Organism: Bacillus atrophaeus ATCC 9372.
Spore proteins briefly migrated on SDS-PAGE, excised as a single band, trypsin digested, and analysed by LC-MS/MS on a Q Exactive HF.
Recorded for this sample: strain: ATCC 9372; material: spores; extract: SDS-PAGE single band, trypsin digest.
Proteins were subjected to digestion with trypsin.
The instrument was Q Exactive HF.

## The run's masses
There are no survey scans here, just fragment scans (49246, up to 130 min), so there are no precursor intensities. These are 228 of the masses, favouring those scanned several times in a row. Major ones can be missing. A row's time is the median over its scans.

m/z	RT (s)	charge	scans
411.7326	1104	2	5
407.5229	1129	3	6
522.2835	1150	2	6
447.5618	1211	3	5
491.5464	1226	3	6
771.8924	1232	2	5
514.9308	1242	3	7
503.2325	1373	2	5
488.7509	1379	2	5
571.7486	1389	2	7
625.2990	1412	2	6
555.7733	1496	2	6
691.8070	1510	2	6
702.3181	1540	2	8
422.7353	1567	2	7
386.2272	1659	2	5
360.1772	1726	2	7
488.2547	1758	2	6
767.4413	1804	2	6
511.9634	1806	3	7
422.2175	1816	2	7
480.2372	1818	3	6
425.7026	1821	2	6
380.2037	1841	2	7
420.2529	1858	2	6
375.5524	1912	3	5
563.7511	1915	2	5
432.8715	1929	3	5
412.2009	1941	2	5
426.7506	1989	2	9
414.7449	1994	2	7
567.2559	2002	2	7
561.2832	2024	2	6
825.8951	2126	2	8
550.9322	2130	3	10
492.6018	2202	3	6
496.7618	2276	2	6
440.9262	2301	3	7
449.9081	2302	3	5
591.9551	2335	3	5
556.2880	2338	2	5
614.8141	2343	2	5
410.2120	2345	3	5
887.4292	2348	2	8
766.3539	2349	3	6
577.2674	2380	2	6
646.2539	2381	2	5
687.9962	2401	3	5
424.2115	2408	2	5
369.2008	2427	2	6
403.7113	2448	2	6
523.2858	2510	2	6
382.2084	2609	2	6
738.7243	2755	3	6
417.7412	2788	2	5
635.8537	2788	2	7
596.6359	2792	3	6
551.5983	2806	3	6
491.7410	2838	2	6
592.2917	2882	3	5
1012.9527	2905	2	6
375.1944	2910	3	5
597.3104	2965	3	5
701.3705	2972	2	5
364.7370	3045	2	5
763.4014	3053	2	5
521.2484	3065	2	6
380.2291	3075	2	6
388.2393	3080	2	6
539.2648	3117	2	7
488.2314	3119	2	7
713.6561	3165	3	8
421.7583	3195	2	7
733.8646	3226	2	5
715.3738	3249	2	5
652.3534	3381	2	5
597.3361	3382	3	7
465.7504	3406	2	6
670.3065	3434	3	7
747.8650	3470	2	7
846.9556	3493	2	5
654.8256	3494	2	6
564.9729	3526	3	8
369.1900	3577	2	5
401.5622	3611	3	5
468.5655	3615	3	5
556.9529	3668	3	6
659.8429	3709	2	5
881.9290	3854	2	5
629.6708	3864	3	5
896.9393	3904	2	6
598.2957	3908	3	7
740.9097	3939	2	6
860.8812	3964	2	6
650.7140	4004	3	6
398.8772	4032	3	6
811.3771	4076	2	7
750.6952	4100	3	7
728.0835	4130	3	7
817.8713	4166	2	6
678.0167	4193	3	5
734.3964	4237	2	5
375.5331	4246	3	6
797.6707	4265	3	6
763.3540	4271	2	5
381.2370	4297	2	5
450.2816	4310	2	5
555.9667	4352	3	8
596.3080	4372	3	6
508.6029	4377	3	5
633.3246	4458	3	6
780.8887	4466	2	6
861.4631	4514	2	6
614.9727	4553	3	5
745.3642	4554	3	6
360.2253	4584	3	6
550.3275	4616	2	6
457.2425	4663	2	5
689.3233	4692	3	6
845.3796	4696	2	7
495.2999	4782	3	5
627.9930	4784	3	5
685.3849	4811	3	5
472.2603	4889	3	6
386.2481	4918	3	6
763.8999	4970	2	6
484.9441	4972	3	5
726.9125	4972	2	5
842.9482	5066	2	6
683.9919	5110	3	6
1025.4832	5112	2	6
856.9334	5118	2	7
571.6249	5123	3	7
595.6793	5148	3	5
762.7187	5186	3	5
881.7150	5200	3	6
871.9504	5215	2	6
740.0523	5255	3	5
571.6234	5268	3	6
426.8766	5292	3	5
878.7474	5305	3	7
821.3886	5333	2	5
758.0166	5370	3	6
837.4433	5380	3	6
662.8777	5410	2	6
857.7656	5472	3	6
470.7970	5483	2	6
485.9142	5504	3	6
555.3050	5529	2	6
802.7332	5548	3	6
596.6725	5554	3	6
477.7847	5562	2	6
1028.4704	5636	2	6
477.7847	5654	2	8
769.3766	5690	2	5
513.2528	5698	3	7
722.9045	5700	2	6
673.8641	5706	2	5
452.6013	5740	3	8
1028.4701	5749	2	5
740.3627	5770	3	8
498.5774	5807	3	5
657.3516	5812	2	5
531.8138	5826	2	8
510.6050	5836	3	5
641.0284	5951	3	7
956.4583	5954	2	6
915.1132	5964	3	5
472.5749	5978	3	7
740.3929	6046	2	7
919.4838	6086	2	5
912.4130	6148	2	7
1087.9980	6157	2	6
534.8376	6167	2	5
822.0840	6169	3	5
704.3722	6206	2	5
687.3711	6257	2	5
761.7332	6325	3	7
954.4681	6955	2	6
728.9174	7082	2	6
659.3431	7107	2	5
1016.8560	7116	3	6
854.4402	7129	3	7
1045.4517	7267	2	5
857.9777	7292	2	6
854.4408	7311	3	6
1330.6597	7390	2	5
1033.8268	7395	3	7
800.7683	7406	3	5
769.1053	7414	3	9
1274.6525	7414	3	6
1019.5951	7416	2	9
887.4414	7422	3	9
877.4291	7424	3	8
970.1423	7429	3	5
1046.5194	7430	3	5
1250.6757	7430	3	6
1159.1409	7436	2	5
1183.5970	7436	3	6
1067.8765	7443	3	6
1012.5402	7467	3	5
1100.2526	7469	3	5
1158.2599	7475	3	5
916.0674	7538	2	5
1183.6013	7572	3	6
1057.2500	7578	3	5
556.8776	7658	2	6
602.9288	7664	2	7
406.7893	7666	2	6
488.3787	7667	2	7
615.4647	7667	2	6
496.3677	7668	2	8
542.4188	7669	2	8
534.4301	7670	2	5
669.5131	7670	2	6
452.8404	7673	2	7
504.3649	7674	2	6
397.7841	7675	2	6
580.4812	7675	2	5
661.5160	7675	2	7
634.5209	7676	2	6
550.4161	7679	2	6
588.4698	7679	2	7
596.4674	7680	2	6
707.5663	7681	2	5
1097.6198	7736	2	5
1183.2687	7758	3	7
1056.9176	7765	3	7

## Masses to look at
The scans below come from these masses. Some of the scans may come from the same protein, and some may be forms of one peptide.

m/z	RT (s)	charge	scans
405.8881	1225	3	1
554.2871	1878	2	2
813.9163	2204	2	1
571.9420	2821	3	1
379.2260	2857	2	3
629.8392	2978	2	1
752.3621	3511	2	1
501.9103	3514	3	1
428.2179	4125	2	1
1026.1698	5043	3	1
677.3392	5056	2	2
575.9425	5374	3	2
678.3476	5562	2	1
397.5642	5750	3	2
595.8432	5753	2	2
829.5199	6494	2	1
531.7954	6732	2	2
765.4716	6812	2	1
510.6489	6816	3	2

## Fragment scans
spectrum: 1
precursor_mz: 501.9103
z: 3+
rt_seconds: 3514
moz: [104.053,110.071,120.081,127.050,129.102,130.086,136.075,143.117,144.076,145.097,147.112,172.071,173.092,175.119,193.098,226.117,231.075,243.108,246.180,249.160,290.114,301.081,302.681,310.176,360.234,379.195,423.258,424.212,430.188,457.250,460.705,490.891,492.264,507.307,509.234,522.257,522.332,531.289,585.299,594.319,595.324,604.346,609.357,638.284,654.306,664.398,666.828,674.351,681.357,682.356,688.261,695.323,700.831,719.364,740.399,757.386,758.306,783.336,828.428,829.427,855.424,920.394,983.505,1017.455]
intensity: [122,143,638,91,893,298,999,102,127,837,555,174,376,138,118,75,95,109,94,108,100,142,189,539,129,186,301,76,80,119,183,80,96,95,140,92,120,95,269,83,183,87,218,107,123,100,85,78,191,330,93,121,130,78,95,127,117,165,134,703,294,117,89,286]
Marked peaks: Imm-M = 104.05, y1-18 = 129.10, y1-17 = 130.09, Imm-Y = 136.08, a2 = 144.08, y1 = 147.11, b2 = 172.07, y2 = 310.18, y3 = 423.26, y8^2+ = 492.26, y4 = 522.33, y10^2+ = 585.30, y5 = 609.36, y11^2+ = 666.83, y6 = 740.40, y7 = 855.42
ID: NGYGEKDMSVLYK (0.99)

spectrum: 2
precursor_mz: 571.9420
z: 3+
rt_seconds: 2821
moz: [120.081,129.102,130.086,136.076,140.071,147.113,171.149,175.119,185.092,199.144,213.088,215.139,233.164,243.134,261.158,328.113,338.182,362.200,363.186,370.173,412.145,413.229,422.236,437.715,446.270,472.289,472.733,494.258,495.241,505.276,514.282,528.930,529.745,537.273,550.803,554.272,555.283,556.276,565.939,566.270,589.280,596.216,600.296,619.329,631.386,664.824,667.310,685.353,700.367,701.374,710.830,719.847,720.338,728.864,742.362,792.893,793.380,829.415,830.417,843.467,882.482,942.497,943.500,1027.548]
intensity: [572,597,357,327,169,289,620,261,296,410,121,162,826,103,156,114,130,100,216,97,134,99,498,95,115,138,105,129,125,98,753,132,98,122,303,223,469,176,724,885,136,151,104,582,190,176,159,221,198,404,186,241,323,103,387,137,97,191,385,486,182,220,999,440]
Marked peaks: y1-18 = 129.10, y1-17 = 130.09, y1 = 147.11, b2-18 = 213.09, b3-18 = 328.11, y3 = 363.19, y7^2+ = 437.72, y8^2+ = 494.26, y12^3+ = 495.24, y13^3+ = 528.93, y9^2+ = 550.80, p-18^3+ = 565.94, p-17^3+ = 566.27, y5 = 589.28, b5-18 = 596.22, y10^2+ = 619.33, b11-18^2+ = 667.31, b12-18^2+ = 710.83, y12^2+ = 742.36, y13^2+ = 792.89
ID: ETDMHLLREPESEK (0.99)

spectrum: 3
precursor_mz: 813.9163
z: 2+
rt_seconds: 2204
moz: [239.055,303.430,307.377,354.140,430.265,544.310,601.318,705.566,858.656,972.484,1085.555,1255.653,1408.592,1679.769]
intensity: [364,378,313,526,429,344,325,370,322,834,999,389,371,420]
Marked peaks: b3-18 = 354.14, y4 = 430.27, y5 = 544.31, y8 = 972.48, y9 = 1085.56
ID: ENQAVIYHQNPSVK (0.90)

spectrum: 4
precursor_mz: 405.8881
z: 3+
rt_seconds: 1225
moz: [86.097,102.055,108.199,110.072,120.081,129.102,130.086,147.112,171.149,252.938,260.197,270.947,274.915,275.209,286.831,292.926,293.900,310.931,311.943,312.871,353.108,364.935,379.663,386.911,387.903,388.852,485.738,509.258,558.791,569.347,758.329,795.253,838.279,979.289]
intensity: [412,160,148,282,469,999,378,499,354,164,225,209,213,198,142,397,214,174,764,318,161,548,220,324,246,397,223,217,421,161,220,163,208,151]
Marked peaks: Imm-L/I = 86.10, Imm-E = 102.06, Imm-H = 110.07, y1-18 = 129.10, y1-17 = 130.09, y1 = 147.11, a2 = 171.15, y2 = 260.20, y8^2+ = 509.26, y9^2+ = 558.79
ID: VVYRGDEHIK (0.90)

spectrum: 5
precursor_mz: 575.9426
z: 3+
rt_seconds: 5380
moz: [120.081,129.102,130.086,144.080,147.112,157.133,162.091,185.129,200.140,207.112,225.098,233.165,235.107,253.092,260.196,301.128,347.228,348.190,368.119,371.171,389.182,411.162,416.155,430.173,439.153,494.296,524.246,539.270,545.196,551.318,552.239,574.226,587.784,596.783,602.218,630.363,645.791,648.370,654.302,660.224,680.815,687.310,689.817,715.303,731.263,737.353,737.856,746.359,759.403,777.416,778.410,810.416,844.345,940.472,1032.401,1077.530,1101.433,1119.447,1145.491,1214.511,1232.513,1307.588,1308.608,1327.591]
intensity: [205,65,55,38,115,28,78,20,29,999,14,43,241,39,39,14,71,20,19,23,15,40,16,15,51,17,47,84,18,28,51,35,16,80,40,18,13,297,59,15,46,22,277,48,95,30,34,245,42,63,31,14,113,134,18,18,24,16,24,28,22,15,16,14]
Marked peaks: Imm-F = 120.08, y1-18 = 129.10, y1-17 = 130.09, y1 = 147.11, internal IA-28 = 157.13, internal IA = 185.13, a2 = 207.11, internal DH-28 = 225.10, b2 = 235.11, internal DH = 253.09, y2 = 260.20, internal HY = 301.13, y3 = 347.23, b3 = 348.19, internal DDH = 368.12, internal PGFS = 389.18, internal DHY = 416.16, internal HYE = 430.17, internal ADDH = 439.15, y4 = 494.30, y9^2+ = 539.27, internal DHYE = 545.20, y5 = 551.32, y10-18^2+ = 587.78, y10^2+ = 596.78, y6-18 = 630.36, y6 = 648.37, y11^2+ = 654.30, y12-18^2+ = 680.82, y12^2+ = 689.82, y13-18^2+ = 737.35, y13-18^2+ isotope = 737.86, y13^2+ = 746.36, y7-18 = 759.40, y7 = 777.42, y8 = 940.47, y9 = 1077.53, b11-18 = 1214.51, b11 = 1232.51, y11 = 1307.59
ID: SFIADDHYEPGFSLK (0.99)

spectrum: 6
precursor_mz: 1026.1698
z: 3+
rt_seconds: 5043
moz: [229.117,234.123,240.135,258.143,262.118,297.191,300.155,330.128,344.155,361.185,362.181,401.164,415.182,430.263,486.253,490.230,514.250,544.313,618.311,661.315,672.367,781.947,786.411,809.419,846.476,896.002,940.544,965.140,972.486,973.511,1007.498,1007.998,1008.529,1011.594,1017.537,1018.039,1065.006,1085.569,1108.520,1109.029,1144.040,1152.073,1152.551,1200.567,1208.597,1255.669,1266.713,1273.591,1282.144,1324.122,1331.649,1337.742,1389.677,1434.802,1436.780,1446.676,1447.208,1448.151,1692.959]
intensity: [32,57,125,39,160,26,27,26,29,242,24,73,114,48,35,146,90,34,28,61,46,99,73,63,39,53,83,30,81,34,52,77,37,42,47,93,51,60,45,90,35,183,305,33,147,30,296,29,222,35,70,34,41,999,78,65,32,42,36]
Compared with scan 3, the neutral mass is about 1449.67 Da heavier. Recurring here: scan 3's y4, y5, y8 and y9.
Marked peaks: b3 = 300.16, internal DDV = 330.13, b4 = 415.18, y4 = 430.26, a5 = 486.25, b5 = 514.25, y5 = 544.31, b6 = 661.32, y6 = 672.37, y7 = 809.42, y8 = 972.49, y18^2+ = 1007.50, y18^2+ isotope = 1008.00, y19^2+ = 1065.01, y9 = 1085.57, y20^2+ = 1108.52, y20^2+ isotope = 1109.03, y21^2+ = 1152.07, y22^2+ = 1208.60, y11 = 1255.67, y23^2+ = 1282.14, b24^2+ = 1324.12, y24^2+ = 1331.65, y26^2+ = 1446.68
ID: ALDDVFLSSDSSGRENQAVIYHQNPSVK (0.99)

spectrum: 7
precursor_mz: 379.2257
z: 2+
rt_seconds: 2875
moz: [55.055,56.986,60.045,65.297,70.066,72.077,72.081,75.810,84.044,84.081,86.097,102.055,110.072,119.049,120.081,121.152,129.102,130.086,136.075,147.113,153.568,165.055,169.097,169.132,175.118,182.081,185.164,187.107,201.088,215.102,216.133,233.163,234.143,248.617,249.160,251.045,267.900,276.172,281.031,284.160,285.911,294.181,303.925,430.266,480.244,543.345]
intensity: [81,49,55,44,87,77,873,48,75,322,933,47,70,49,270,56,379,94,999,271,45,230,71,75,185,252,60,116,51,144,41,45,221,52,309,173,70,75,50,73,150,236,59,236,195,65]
Marked peaks: Imm-S = 60.05, Imm-P = 70.07, Imm-V = 72.08, Imm-K-17 = 84.08, Imm-L/I = 86.10, y1-18 = 129.10, y1-17 = 130.09, y1 = 147.11, a2 = 187.11, b2 = 215.10, y2-18 = 216.13, y2 = 234.14, internal PVS = 284.16, y4 = 430.27, y5 = 543.35
ID: VDLPVSK (0.95)

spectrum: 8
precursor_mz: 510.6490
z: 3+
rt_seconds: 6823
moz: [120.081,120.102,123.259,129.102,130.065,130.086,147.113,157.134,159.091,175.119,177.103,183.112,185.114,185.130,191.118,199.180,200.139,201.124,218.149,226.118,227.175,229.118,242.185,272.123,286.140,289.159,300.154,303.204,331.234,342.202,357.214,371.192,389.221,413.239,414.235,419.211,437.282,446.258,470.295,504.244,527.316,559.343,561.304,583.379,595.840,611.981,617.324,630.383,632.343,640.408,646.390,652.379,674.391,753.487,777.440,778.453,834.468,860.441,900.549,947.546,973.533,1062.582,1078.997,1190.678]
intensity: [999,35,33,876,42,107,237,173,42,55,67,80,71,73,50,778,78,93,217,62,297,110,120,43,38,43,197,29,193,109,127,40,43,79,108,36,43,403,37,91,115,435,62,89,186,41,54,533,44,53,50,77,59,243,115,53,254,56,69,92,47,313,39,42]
Marked peaks: Imm-F = 120.08, y1-18 = 129.10, y1-17 = 130.09, y1 = 147.11, a2 = 199.18, y2-18 = 200.14, y2-17 = 201.12, y2 = 218.15, b2 = 227.18, internal DL = 229.12, internal LK = 242.19, internal DLG = 286.14, internal ALD = 300.15, y3 = 331.23, internal LDL = 342.20, internal LKD = 357.21, internal ALDL = 413.24, internal KDLG = 414.24, y4 = 446.26, internal LLKD = 470.30, y5 = 559.34, b5 = 583.38, y11^2+ = 595.84, y6 = 630.38, y12^2+ = 652.38, b7 = 753.49, y7 = 777.44, y8 = 834.47, b8 = 900.55, y9 = 947.55, y10 = 1062.58, y11 = 1190.68
ID: LLLKDLGFALDLAK (0.99)

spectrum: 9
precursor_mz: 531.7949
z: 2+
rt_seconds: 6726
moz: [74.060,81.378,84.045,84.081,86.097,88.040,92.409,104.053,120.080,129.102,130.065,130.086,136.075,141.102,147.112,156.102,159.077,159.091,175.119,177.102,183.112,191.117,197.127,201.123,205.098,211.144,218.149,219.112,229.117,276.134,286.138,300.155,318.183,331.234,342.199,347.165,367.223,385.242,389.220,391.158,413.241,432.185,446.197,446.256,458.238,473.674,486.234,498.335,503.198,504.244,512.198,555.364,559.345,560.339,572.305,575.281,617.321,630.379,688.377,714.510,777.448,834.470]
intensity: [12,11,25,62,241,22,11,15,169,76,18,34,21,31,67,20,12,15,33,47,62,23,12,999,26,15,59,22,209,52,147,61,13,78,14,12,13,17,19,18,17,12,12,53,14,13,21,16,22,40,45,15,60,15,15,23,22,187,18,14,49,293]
Compared with scan 8, this peptide measures about 467.35 Da lighter. The peaks in common include that scan's y1, y2, y3, y4, y5, y6, y7 and y8. Moved by the same mass: scan 8's b7 to 286.14 (b3 here).
Marked peaks: Imm-K-17 = 84.08, Imm-L/I = 86.10, a1 = 88.04, Imm-F = 120.08, y1-18 = 129.10, y1-17 = 130.09, y1 = 147.11, internal GF-28 = 177.10, internal FA-28 = 191.12, a2 = 201.12, internal GF = 205.10, y2 = 218.15, internal FA = 219.11, b2 = 229.12, internal GFA = 276.13, b3 = 286.14, internal ALD = 300.16, y3 = 331.23, internal LDL = 342.20, internal ALDL = 413.24, y4 = 446.26, b5-18 = 486.23, b5 = 504.24, y5 = 559.35, b6 = 617.32, y6 = 630.38, y7 = 777.45, y8 = 834.47
ID: DLGFALDLAK (0.99)

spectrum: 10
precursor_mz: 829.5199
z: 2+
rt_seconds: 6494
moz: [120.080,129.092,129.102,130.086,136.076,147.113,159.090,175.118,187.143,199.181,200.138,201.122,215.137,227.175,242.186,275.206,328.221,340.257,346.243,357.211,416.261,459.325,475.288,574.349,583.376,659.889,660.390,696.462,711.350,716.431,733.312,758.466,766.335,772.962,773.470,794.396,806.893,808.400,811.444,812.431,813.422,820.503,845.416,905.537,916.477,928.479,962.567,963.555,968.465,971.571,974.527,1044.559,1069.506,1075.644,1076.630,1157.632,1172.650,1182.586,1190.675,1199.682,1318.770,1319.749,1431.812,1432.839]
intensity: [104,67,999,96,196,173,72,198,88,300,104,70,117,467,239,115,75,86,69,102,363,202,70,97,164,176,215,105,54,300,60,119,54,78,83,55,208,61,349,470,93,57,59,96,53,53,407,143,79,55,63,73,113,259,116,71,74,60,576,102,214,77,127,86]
Relative to scan 8, the neutral mass is about 128.10 Da heavier. Recurring here: that scan's b2, b5 and y1. Moved by the same mass: that scan's y2 to 346.24 (y3 here), y3 to 459.33 (y4 here), y4 to 574.35 (y5 here), y6 to 758.47 (y7 here), y7 to 905.54 (y8 here).
Marked peaks: Imm-F = 120.08, y1-18 = 129.10, y1-17 = 130.09, y1 = 147.11, a2 = 199.18, internal AK = 200.14, b2 = 227.18, internal LK = 242.19, y2 = 275.21, b3 = 340.26, y3 = 346.24, internal LKD = 357.21, y4 = 459.33, y5 = 574.35, b5 = 583.38, y12^2+ = 659.89, y12^2+ isotope = 660.39, b6 = 696.46, y13^2+ = 716.43, y7 = 758.47, y14^2+ = 772.96, y14^2+ isotope = 773.47, p-18^2+ = 820.50, y8 = 905.54, y9 = 962.57, b9 = 971.57, y10 = 1075.64, y11-18 = 1172.65, y11 = 1190.68, b11 = 1199.68, y12 = 1318.77
ID: LLLKDLGFALDLAKK (0.99)

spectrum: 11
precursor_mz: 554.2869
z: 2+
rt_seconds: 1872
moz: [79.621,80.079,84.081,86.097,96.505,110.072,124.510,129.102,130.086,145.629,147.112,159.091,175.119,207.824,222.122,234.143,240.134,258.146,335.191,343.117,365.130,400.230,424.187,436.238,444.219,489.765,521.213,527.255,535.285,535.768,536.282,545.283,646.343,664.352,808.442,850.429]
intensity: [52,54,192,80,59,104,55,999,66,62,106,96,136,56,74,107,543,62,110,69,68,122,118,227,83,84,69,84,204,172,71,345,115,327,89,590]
Marked peaks: Imm-K-17 = 84.08, y1-18 = 129.10, y1-17 = 130.09, y1 = 147.11, Imm-W = 159.09, y2 = 234.14, b2-18 = 240.13, b2 = 258.15, y3 = 335.19, y4 = 436.24, b3 = 444.22, y8^2+ = 489.77, p-18^2+ = 545.28, y6-18 = 646.34, y6 = 664.35, y7 = 850.43
ID: EKWEVTTSK (0.99)

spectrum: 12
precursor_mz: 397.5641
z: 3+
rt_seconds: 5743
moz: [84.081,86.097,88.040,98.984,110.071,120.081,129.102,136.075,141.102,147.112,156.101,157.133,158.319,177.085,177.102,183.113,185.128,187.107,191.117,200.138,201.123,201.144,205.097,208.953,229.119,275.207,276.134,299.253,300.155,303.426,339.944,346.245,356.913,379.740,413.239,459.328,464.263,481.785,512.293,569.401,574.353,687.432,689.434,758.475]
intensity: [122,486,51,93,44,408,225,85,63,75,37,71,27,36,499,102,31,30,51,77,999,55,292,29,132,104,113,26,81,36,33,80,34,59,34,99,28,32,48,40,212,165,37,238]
Relative to scan 9, this peptide measures about 128.10 Da heavier. Shared peaks include that scan's b2 and y1. Shifted by that mass: scan 9's y2 to 346.25 (y3 here), y3 to 459.33 (y4 here), y4 to 574.35 (y5 here), y5 to 687.43 (y6 here), y6 to 758.48 (y7 here).
Marked peaks: Imm-K-17 = 84.08, Imm-L/I = 86.10, a1 = 88.04, Imm-F = 120.08, y1-18 = 129.10, y1 = 147.11, internal AL-28 = 157.13, internal GF-28 = 177.10, internal AL = 185.13, internal AK = 200.14, a2 = 201.12, internal GF = 205.10, b2 = 229.12, y2 = 275.21, internal GFA = 276.13, internal ALD = 300.16, y3 = 346.25, y7^2+ = 379.74, internal ALDL = 413.24, y4 = 459.33, y9^2+ = 481.79, y5 = 574.35, y6 = 687.43, y7 = 758.48
ID: DLGFALDLAKK (0.99)

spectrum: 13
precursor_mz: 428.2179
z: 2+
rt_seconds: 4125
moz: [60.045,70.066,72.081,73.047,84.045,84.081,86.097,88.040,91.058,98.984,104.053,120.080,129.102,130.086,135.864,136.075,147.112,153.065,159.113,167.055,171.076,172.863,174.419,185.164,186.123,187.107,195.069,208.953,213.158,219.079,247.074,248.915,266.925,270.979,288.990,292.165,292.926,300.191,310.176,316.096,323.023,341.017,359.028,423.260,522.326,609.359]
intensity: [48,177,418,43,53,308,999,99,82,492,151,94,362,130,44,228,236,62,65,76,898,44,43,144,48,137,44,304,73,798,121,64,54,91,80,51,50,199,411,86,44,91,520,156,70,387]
Against scan 1, the neutral mass is about 648.29 Da lighter. Recurring here: that scan's y1, y2, y3, y4 and y5.
Marked peaks: Imm-S = 60.05, Imm-V = 72.08, Imm-K-17 = 84.08, Imm-L/I = 86.10, a1 = 88.04, Imm-M = 104.05, y1-18 = 129.10, y1-17 = 130.09, Imm-Y = 136.08, y1 = 147.11, internal SV-28 = 159.11, internal VL-28 = 185.16, internal SV = 187.11, internal VL = 213.16, a2 = 219.08, b2 = 247.07, y2-18 = 292.17, internal SVL = 300.19, y2 = 310.18, b3-18 = 316.10, y3 = 423.26, y4 = 522.33, y5 = 609.36
ID: DMSVLYK (0.99)

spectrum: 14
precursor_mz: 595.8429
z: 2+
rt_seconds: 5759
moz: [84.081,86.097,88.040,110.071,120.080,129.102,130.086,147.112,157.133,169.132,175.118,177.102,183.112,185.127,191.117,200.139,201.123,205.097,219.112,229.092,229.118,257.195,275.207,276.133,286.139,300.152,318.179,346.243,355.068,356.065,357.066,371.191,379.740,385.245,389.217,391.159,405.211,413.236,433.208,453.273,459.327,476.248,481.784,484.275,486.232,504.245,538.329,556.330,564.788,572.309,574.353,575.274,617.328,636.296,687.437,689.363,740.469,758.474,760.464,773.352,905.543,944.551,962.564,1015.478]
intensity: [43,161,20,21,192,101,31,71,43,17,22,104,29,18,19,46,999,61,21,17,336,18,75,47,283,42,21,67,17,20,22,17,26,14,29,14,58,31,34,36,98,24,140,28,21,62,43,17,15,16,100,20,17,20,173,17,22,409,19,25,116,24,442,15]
Same neutral mass as scan 12, at another charge and at about the same time. Shared peaks include scan 12's y2, y3, y4, y5, y6, y7, y7^2+ and y9^2+.
Marked peaks: Imm-K-17 = 84.08, Imm-L/I = 86.10, a1 = 88.04, Imm-F = 120.08, y1-18 = 129.10, y1-17 = 130.09, y1 = 147.11, internal AL-28 = 157.13, internal GF-28 = 177.10, internal AL = 185.13, internal FA-28 = 191.12, internal AK = 200.14, a2 = 201.12, internal GF = 205.10, internal FA = 219.11, b2 = 229.12, y2-18 = 257.20, y2 = 275.21, internal GFA = 276.13, b3 = 286.14, internal ALD = 300.15, internal LGF = 318.18, y3 = 346.24, y7^2+ = 379.74, internal LGFA = 389.22, a4 = 405.21, internal ALDL = 413.24, b4 = 433.21, y8^2+ = 453.27, y4 = 459.33, a5 = 476.25, y9^2+ = 481.78, b5-18 = 486.23, b5 = 504.25, y10^2+ = 538.33, y5 = 574.35, b6 = 617.33, y6 = 687.44, y7-18 = 740.47, y7 = 758.47, y8 = 905.54, y9-18 = 944.55, y9 = 962.56
ID: DLGFALDLAKK (0.99)

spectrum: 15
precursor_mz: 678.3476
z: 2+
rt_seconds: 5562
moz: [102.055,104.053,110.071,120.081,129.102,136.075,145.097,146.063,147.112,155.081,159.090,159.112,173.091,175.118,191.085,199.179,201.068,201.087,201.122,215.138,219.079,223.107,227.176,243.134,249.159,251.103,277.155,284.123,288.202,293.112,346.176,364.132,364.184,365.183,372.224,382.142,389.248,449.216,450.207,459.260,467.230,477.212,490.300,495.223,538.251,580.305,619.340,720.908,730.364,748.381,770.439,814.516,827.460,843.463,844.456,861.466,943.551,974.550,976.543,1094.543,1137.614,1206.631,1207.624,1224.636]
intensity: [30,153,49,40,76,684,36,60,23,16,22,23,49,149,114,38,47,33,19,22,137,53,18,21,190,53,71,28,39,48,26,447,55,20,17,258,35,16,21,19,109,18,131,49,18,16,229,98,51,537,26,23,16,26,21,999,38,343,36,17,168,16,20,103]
Marked peaks: Imm-E = 102.06, Imm-M = 104.05, Imm-Y = 136.08, y1 = 175.12, a2 = 191.09, internal IL-28 = 199.18, b2-18 = 201.07, internal TL = 215.14, b2 = 219.08, internal SY-28 = 223.11, internal IL = 227.18, internal LE = 243.13, internal YI-28 = 249.16, internal SY = 251.10, internal YI = 277.16, y2 = 288.20, internal SYI-18 = 346.18, b3-18 = 364.13, internal SYI = 364.18, y3-17 = 372.22, b3 = 382.14, y3 = 389.25, a4 = 467.23, b4-18 = 477.21, y4 = 490.30, b4 = 495.22, y5 = 619.34, y6-18 = 730.36, y6 = 748.38, y7 = 861.47, y8 = 974.55, y9 = 1137.61, y10-18 = 1206.63, y10-17 = 1207.62, y10 = 1224.64
ID: MSYILEETTLR (0.99)

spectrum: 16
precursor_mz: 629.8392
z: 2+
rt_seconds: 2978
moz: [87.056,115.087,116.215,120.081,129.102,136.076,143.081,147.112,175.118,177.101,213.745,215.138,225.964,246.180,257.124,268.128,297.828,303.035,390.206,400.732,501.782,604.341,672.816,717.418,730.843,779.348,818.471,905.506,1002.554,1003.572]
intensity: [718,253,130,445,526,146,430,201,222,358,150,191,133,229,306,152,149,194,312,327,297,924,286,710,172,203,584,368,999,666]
Marked peaks: Imm-N = 87.06, a2 = 115.09, b2 = 143.08, y1 = 175.12, internal TI = 215.14, b3 = 257.12, y3 = 390.21, y7-18^2+ = 400.73, y9^2+ = 501.78, y5 = 604.34, y6 = 717.42, y7 = 818.47, y8 = 905.51, y9 = 1002.55
ID: AANPSTITITNR (0.99)

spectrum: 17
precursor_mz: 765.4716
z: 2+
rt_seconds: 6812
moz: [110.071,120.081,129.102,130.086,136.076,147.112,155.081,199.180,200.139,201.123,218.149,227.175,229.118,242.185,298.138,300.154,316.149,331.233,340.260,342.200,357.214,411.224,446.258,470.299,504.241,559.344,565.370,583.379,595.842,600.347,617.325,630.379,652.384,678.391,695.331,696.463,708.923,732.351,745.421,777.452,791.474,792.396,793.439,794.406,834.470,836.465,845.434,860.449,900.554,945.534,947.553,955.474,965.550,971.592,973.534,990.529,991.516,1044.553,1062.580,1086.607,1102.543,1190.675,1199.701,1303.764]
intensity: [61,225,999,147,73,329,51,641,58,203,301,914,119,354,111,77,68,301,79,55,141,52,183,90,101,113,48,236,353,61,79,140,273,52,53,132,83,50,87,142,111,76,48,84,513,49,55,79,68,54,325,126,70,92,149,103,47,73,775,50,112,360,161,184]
The same neutral mass as scan 8, in a different charge state and at about the same time. Recurring here: scan 8's y6, y7, y8, y9, y10, y11, y11^2+ and y12^2+.
Marked peaks: Imm-F = 120.08, y1-18 = 129.10, y1-17 = 130.09, y1 = 147.11, a2 = 199.18, y2-18 = 200.14, y2-17 = 201.12, y2 = 218.15, b2 = 227.18, internal DL = 229.12, internal LK = 242.19, internal ALD = 300.15, y3 = 331.23, b3 = 340.26, internal LDL = 342.20, internal LKD = 357.21, y4 = 446.26, internal LLKD = 470.30, y5 = 559.34, b5-18 = 565.37, b5 = 583.38, y11^2+ = 595.84, y6 = 630.38, y12^2+ = 652.38, b6 = 696.46, y13^2+ = 708.92, y7 = 777.45, y8 = 834.47, b8 = 900.55, y9 = 947.55, b9 = 971.59, y10 = 1062.58, y11 = 1190.68, b11 = 1199.70, y12 = 1303.76
ID: LLLKDLGFALDLAK (0.99)

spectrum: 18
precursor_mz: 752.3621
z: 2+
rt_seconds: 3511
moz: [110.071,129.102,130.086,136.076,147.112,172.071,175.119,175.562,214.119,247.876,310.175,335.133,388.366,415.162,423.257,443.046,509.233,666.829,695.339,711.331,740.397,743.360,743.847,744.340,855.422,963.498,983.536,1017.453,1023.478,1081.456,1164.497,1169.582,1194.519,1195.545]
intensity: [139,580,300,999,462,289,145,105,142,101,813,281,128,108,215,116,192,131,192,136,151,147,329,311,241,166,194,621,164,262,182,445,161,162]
Same neutral mass as scan 1, at another charge and at about the same time. Shared peaks include scan 1's b2, y1, y2, y3, y6, y7 and y11^2+.
Marked peaks: y1-18 = 129.10, y1-17 = 130.09, Imm-Y = 136.08, y1 = 147.11, b2 = 172.07, y2 = 310.18, b3 = 335.13, y3 = 423.26, y11^2+ = 666.83, y12^2+ = 695.34, y6 = 740.40, p-18^2+ = 743.36, p-17^2+ = 743.85, y7 = 855.42, b10 = 1081.46, y10 = 1169.58
ID: NGYGEKDMSVLYK (0.99)

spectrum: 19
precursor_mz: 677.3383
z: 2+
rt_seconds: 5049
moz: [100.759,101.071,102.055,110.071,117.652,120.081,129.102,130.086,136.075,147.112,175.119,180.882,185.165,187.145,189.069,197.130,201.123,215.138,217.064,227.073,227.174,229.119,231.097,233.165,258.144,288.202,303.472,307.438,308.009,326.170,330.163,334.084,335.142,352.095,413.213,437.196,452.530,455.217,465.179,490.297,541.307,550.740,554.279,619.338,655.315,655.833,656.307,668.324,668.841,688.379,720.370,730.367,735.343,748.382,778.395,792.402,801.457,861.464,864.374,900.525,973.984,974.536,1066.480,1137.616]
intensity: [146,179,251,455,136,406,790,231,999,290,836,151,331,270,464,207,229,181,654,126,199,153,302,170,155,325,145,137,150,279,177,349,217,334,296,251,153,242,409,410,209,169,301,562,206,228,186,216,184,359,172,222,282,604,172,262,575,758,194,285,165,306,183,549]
Against scan 15, this peptide measures about 2.02 Da lighter. Recurring here: that scan's y1, y2, y4, y5, y6, y7, y8 and y9. Shifted by that mass: that scan's b2 to 217.06.
Marked peaks: Imm-E = 102.06, Imm-Y = 136.08, y1 = 175.12, a2 = 189.07, b2 = 217.06, y2 = 288.20, y4 = 490.30, y5 = 619.34, p-18^2+ = 668.32, y6-18 = 730.37, b6 = 735.34, y6 = 748.38, y7 = 861.46, b7 = 864.37, y8 = 974.54, b9 = 1066.48, y9 = 1137.62
ID: M(+15.99)S(-18.01)YILEETTLR (0.90)

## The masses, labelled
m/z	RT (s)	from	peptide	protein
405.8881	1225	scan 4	VVYRGDEHIK	Epimerase (A0ABN3ZCH7)
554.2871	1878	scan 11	EKWEVTTSK	Epimerase (A0ABN3ZCH7)
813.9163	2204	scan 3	ENQAVIYHQNPSVK	Epimerase (A0ABN3ZCH7)
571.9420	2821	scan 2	ETDMHLLREPESEK	Epimerase (A0ABN3ZCH7)
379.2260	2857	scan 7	VDLPVSK	3-hydroxyisobutyrate dehydrogenase (A0ABM5LUM6)
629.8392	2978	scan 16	AANPSTITITNR	Late competence protein ComER (A0ABN3ZBG6)
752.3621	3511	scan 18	NGYGEKDMSVLYK	3-hydroxyisobutyrate dehydrogenase (A0ABM5LUM6)
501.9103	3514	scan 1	NGYGEKDMSVLYK	3-hydroxyisobutyrate dehydrogenase (A0ABM5LUM6)
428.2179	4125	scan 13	DMSVLYK	3-hydroxyisobutyrate dehydrogenase (A0ABM5LUM6)
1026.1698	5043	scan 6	ALDDVFLSSDSSGRENQAVIYHQNPSVK	Epimerase (A0ABN3ZCH7)
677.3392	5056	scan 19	M(+15.99)S(-18.01)YILEETTLR	Epimerase (A0ABN3ZCH7)
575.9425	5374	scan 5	SFIADDHYEPGFSLK	3-hydroxyisobutyrate dehydrogenase (A0ABM5LUM6)
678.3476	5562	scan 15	MSYILEETTLR	Epimerase (A0ABN3ZCH7)
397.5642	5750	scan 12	DLGFALDLAKK	3-hydroxyisobutyrate dehydrogenase (A0ABM5LUM6)
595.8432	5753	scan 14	DLGFALDLAKK	3-hydroxyisobutyrate dehydrogenase (A0ABM5LUM6)
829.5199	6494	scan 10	LLLKDLGFALDLAKK	3-hydroxyisobutyrate dehydrogenase (A0ABM5LUM6)
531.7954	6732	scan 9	DLGFALDLAK	3-hydroxyisobutyrate dehydrogenase (A0ABM5LUM6)
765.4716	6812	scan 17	LLLKDLGFALDLAK	3-hydroxyisobutyrate dehydrogenase (A0ABM5LUM6)
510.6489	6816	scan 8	LLLKDLGFALDLAK	3-hydroxyisobutyrate dehydrogenase (A0ABM5LUM6)

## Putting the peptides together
- Scans 1, 5, 7, 8, 9, 10, 12, 13, 14, 17 and 18: 8 peptides of 3-hydroxyisobutyrate dehydrogenase (BATR1942_02815, A0ABM5LUM6). These scans cover residues 223-252, 255-261 and 273-285 of its 294 residues.
- Scans 2, 3, 4, 6, 11, 15 and 19: 6 peptides of Epimerase (BATR1942_07235, A0ABN3ZCH7). These scans cover residues 44-57, 109-117, 149-159 and 230-267 of its 323 residues.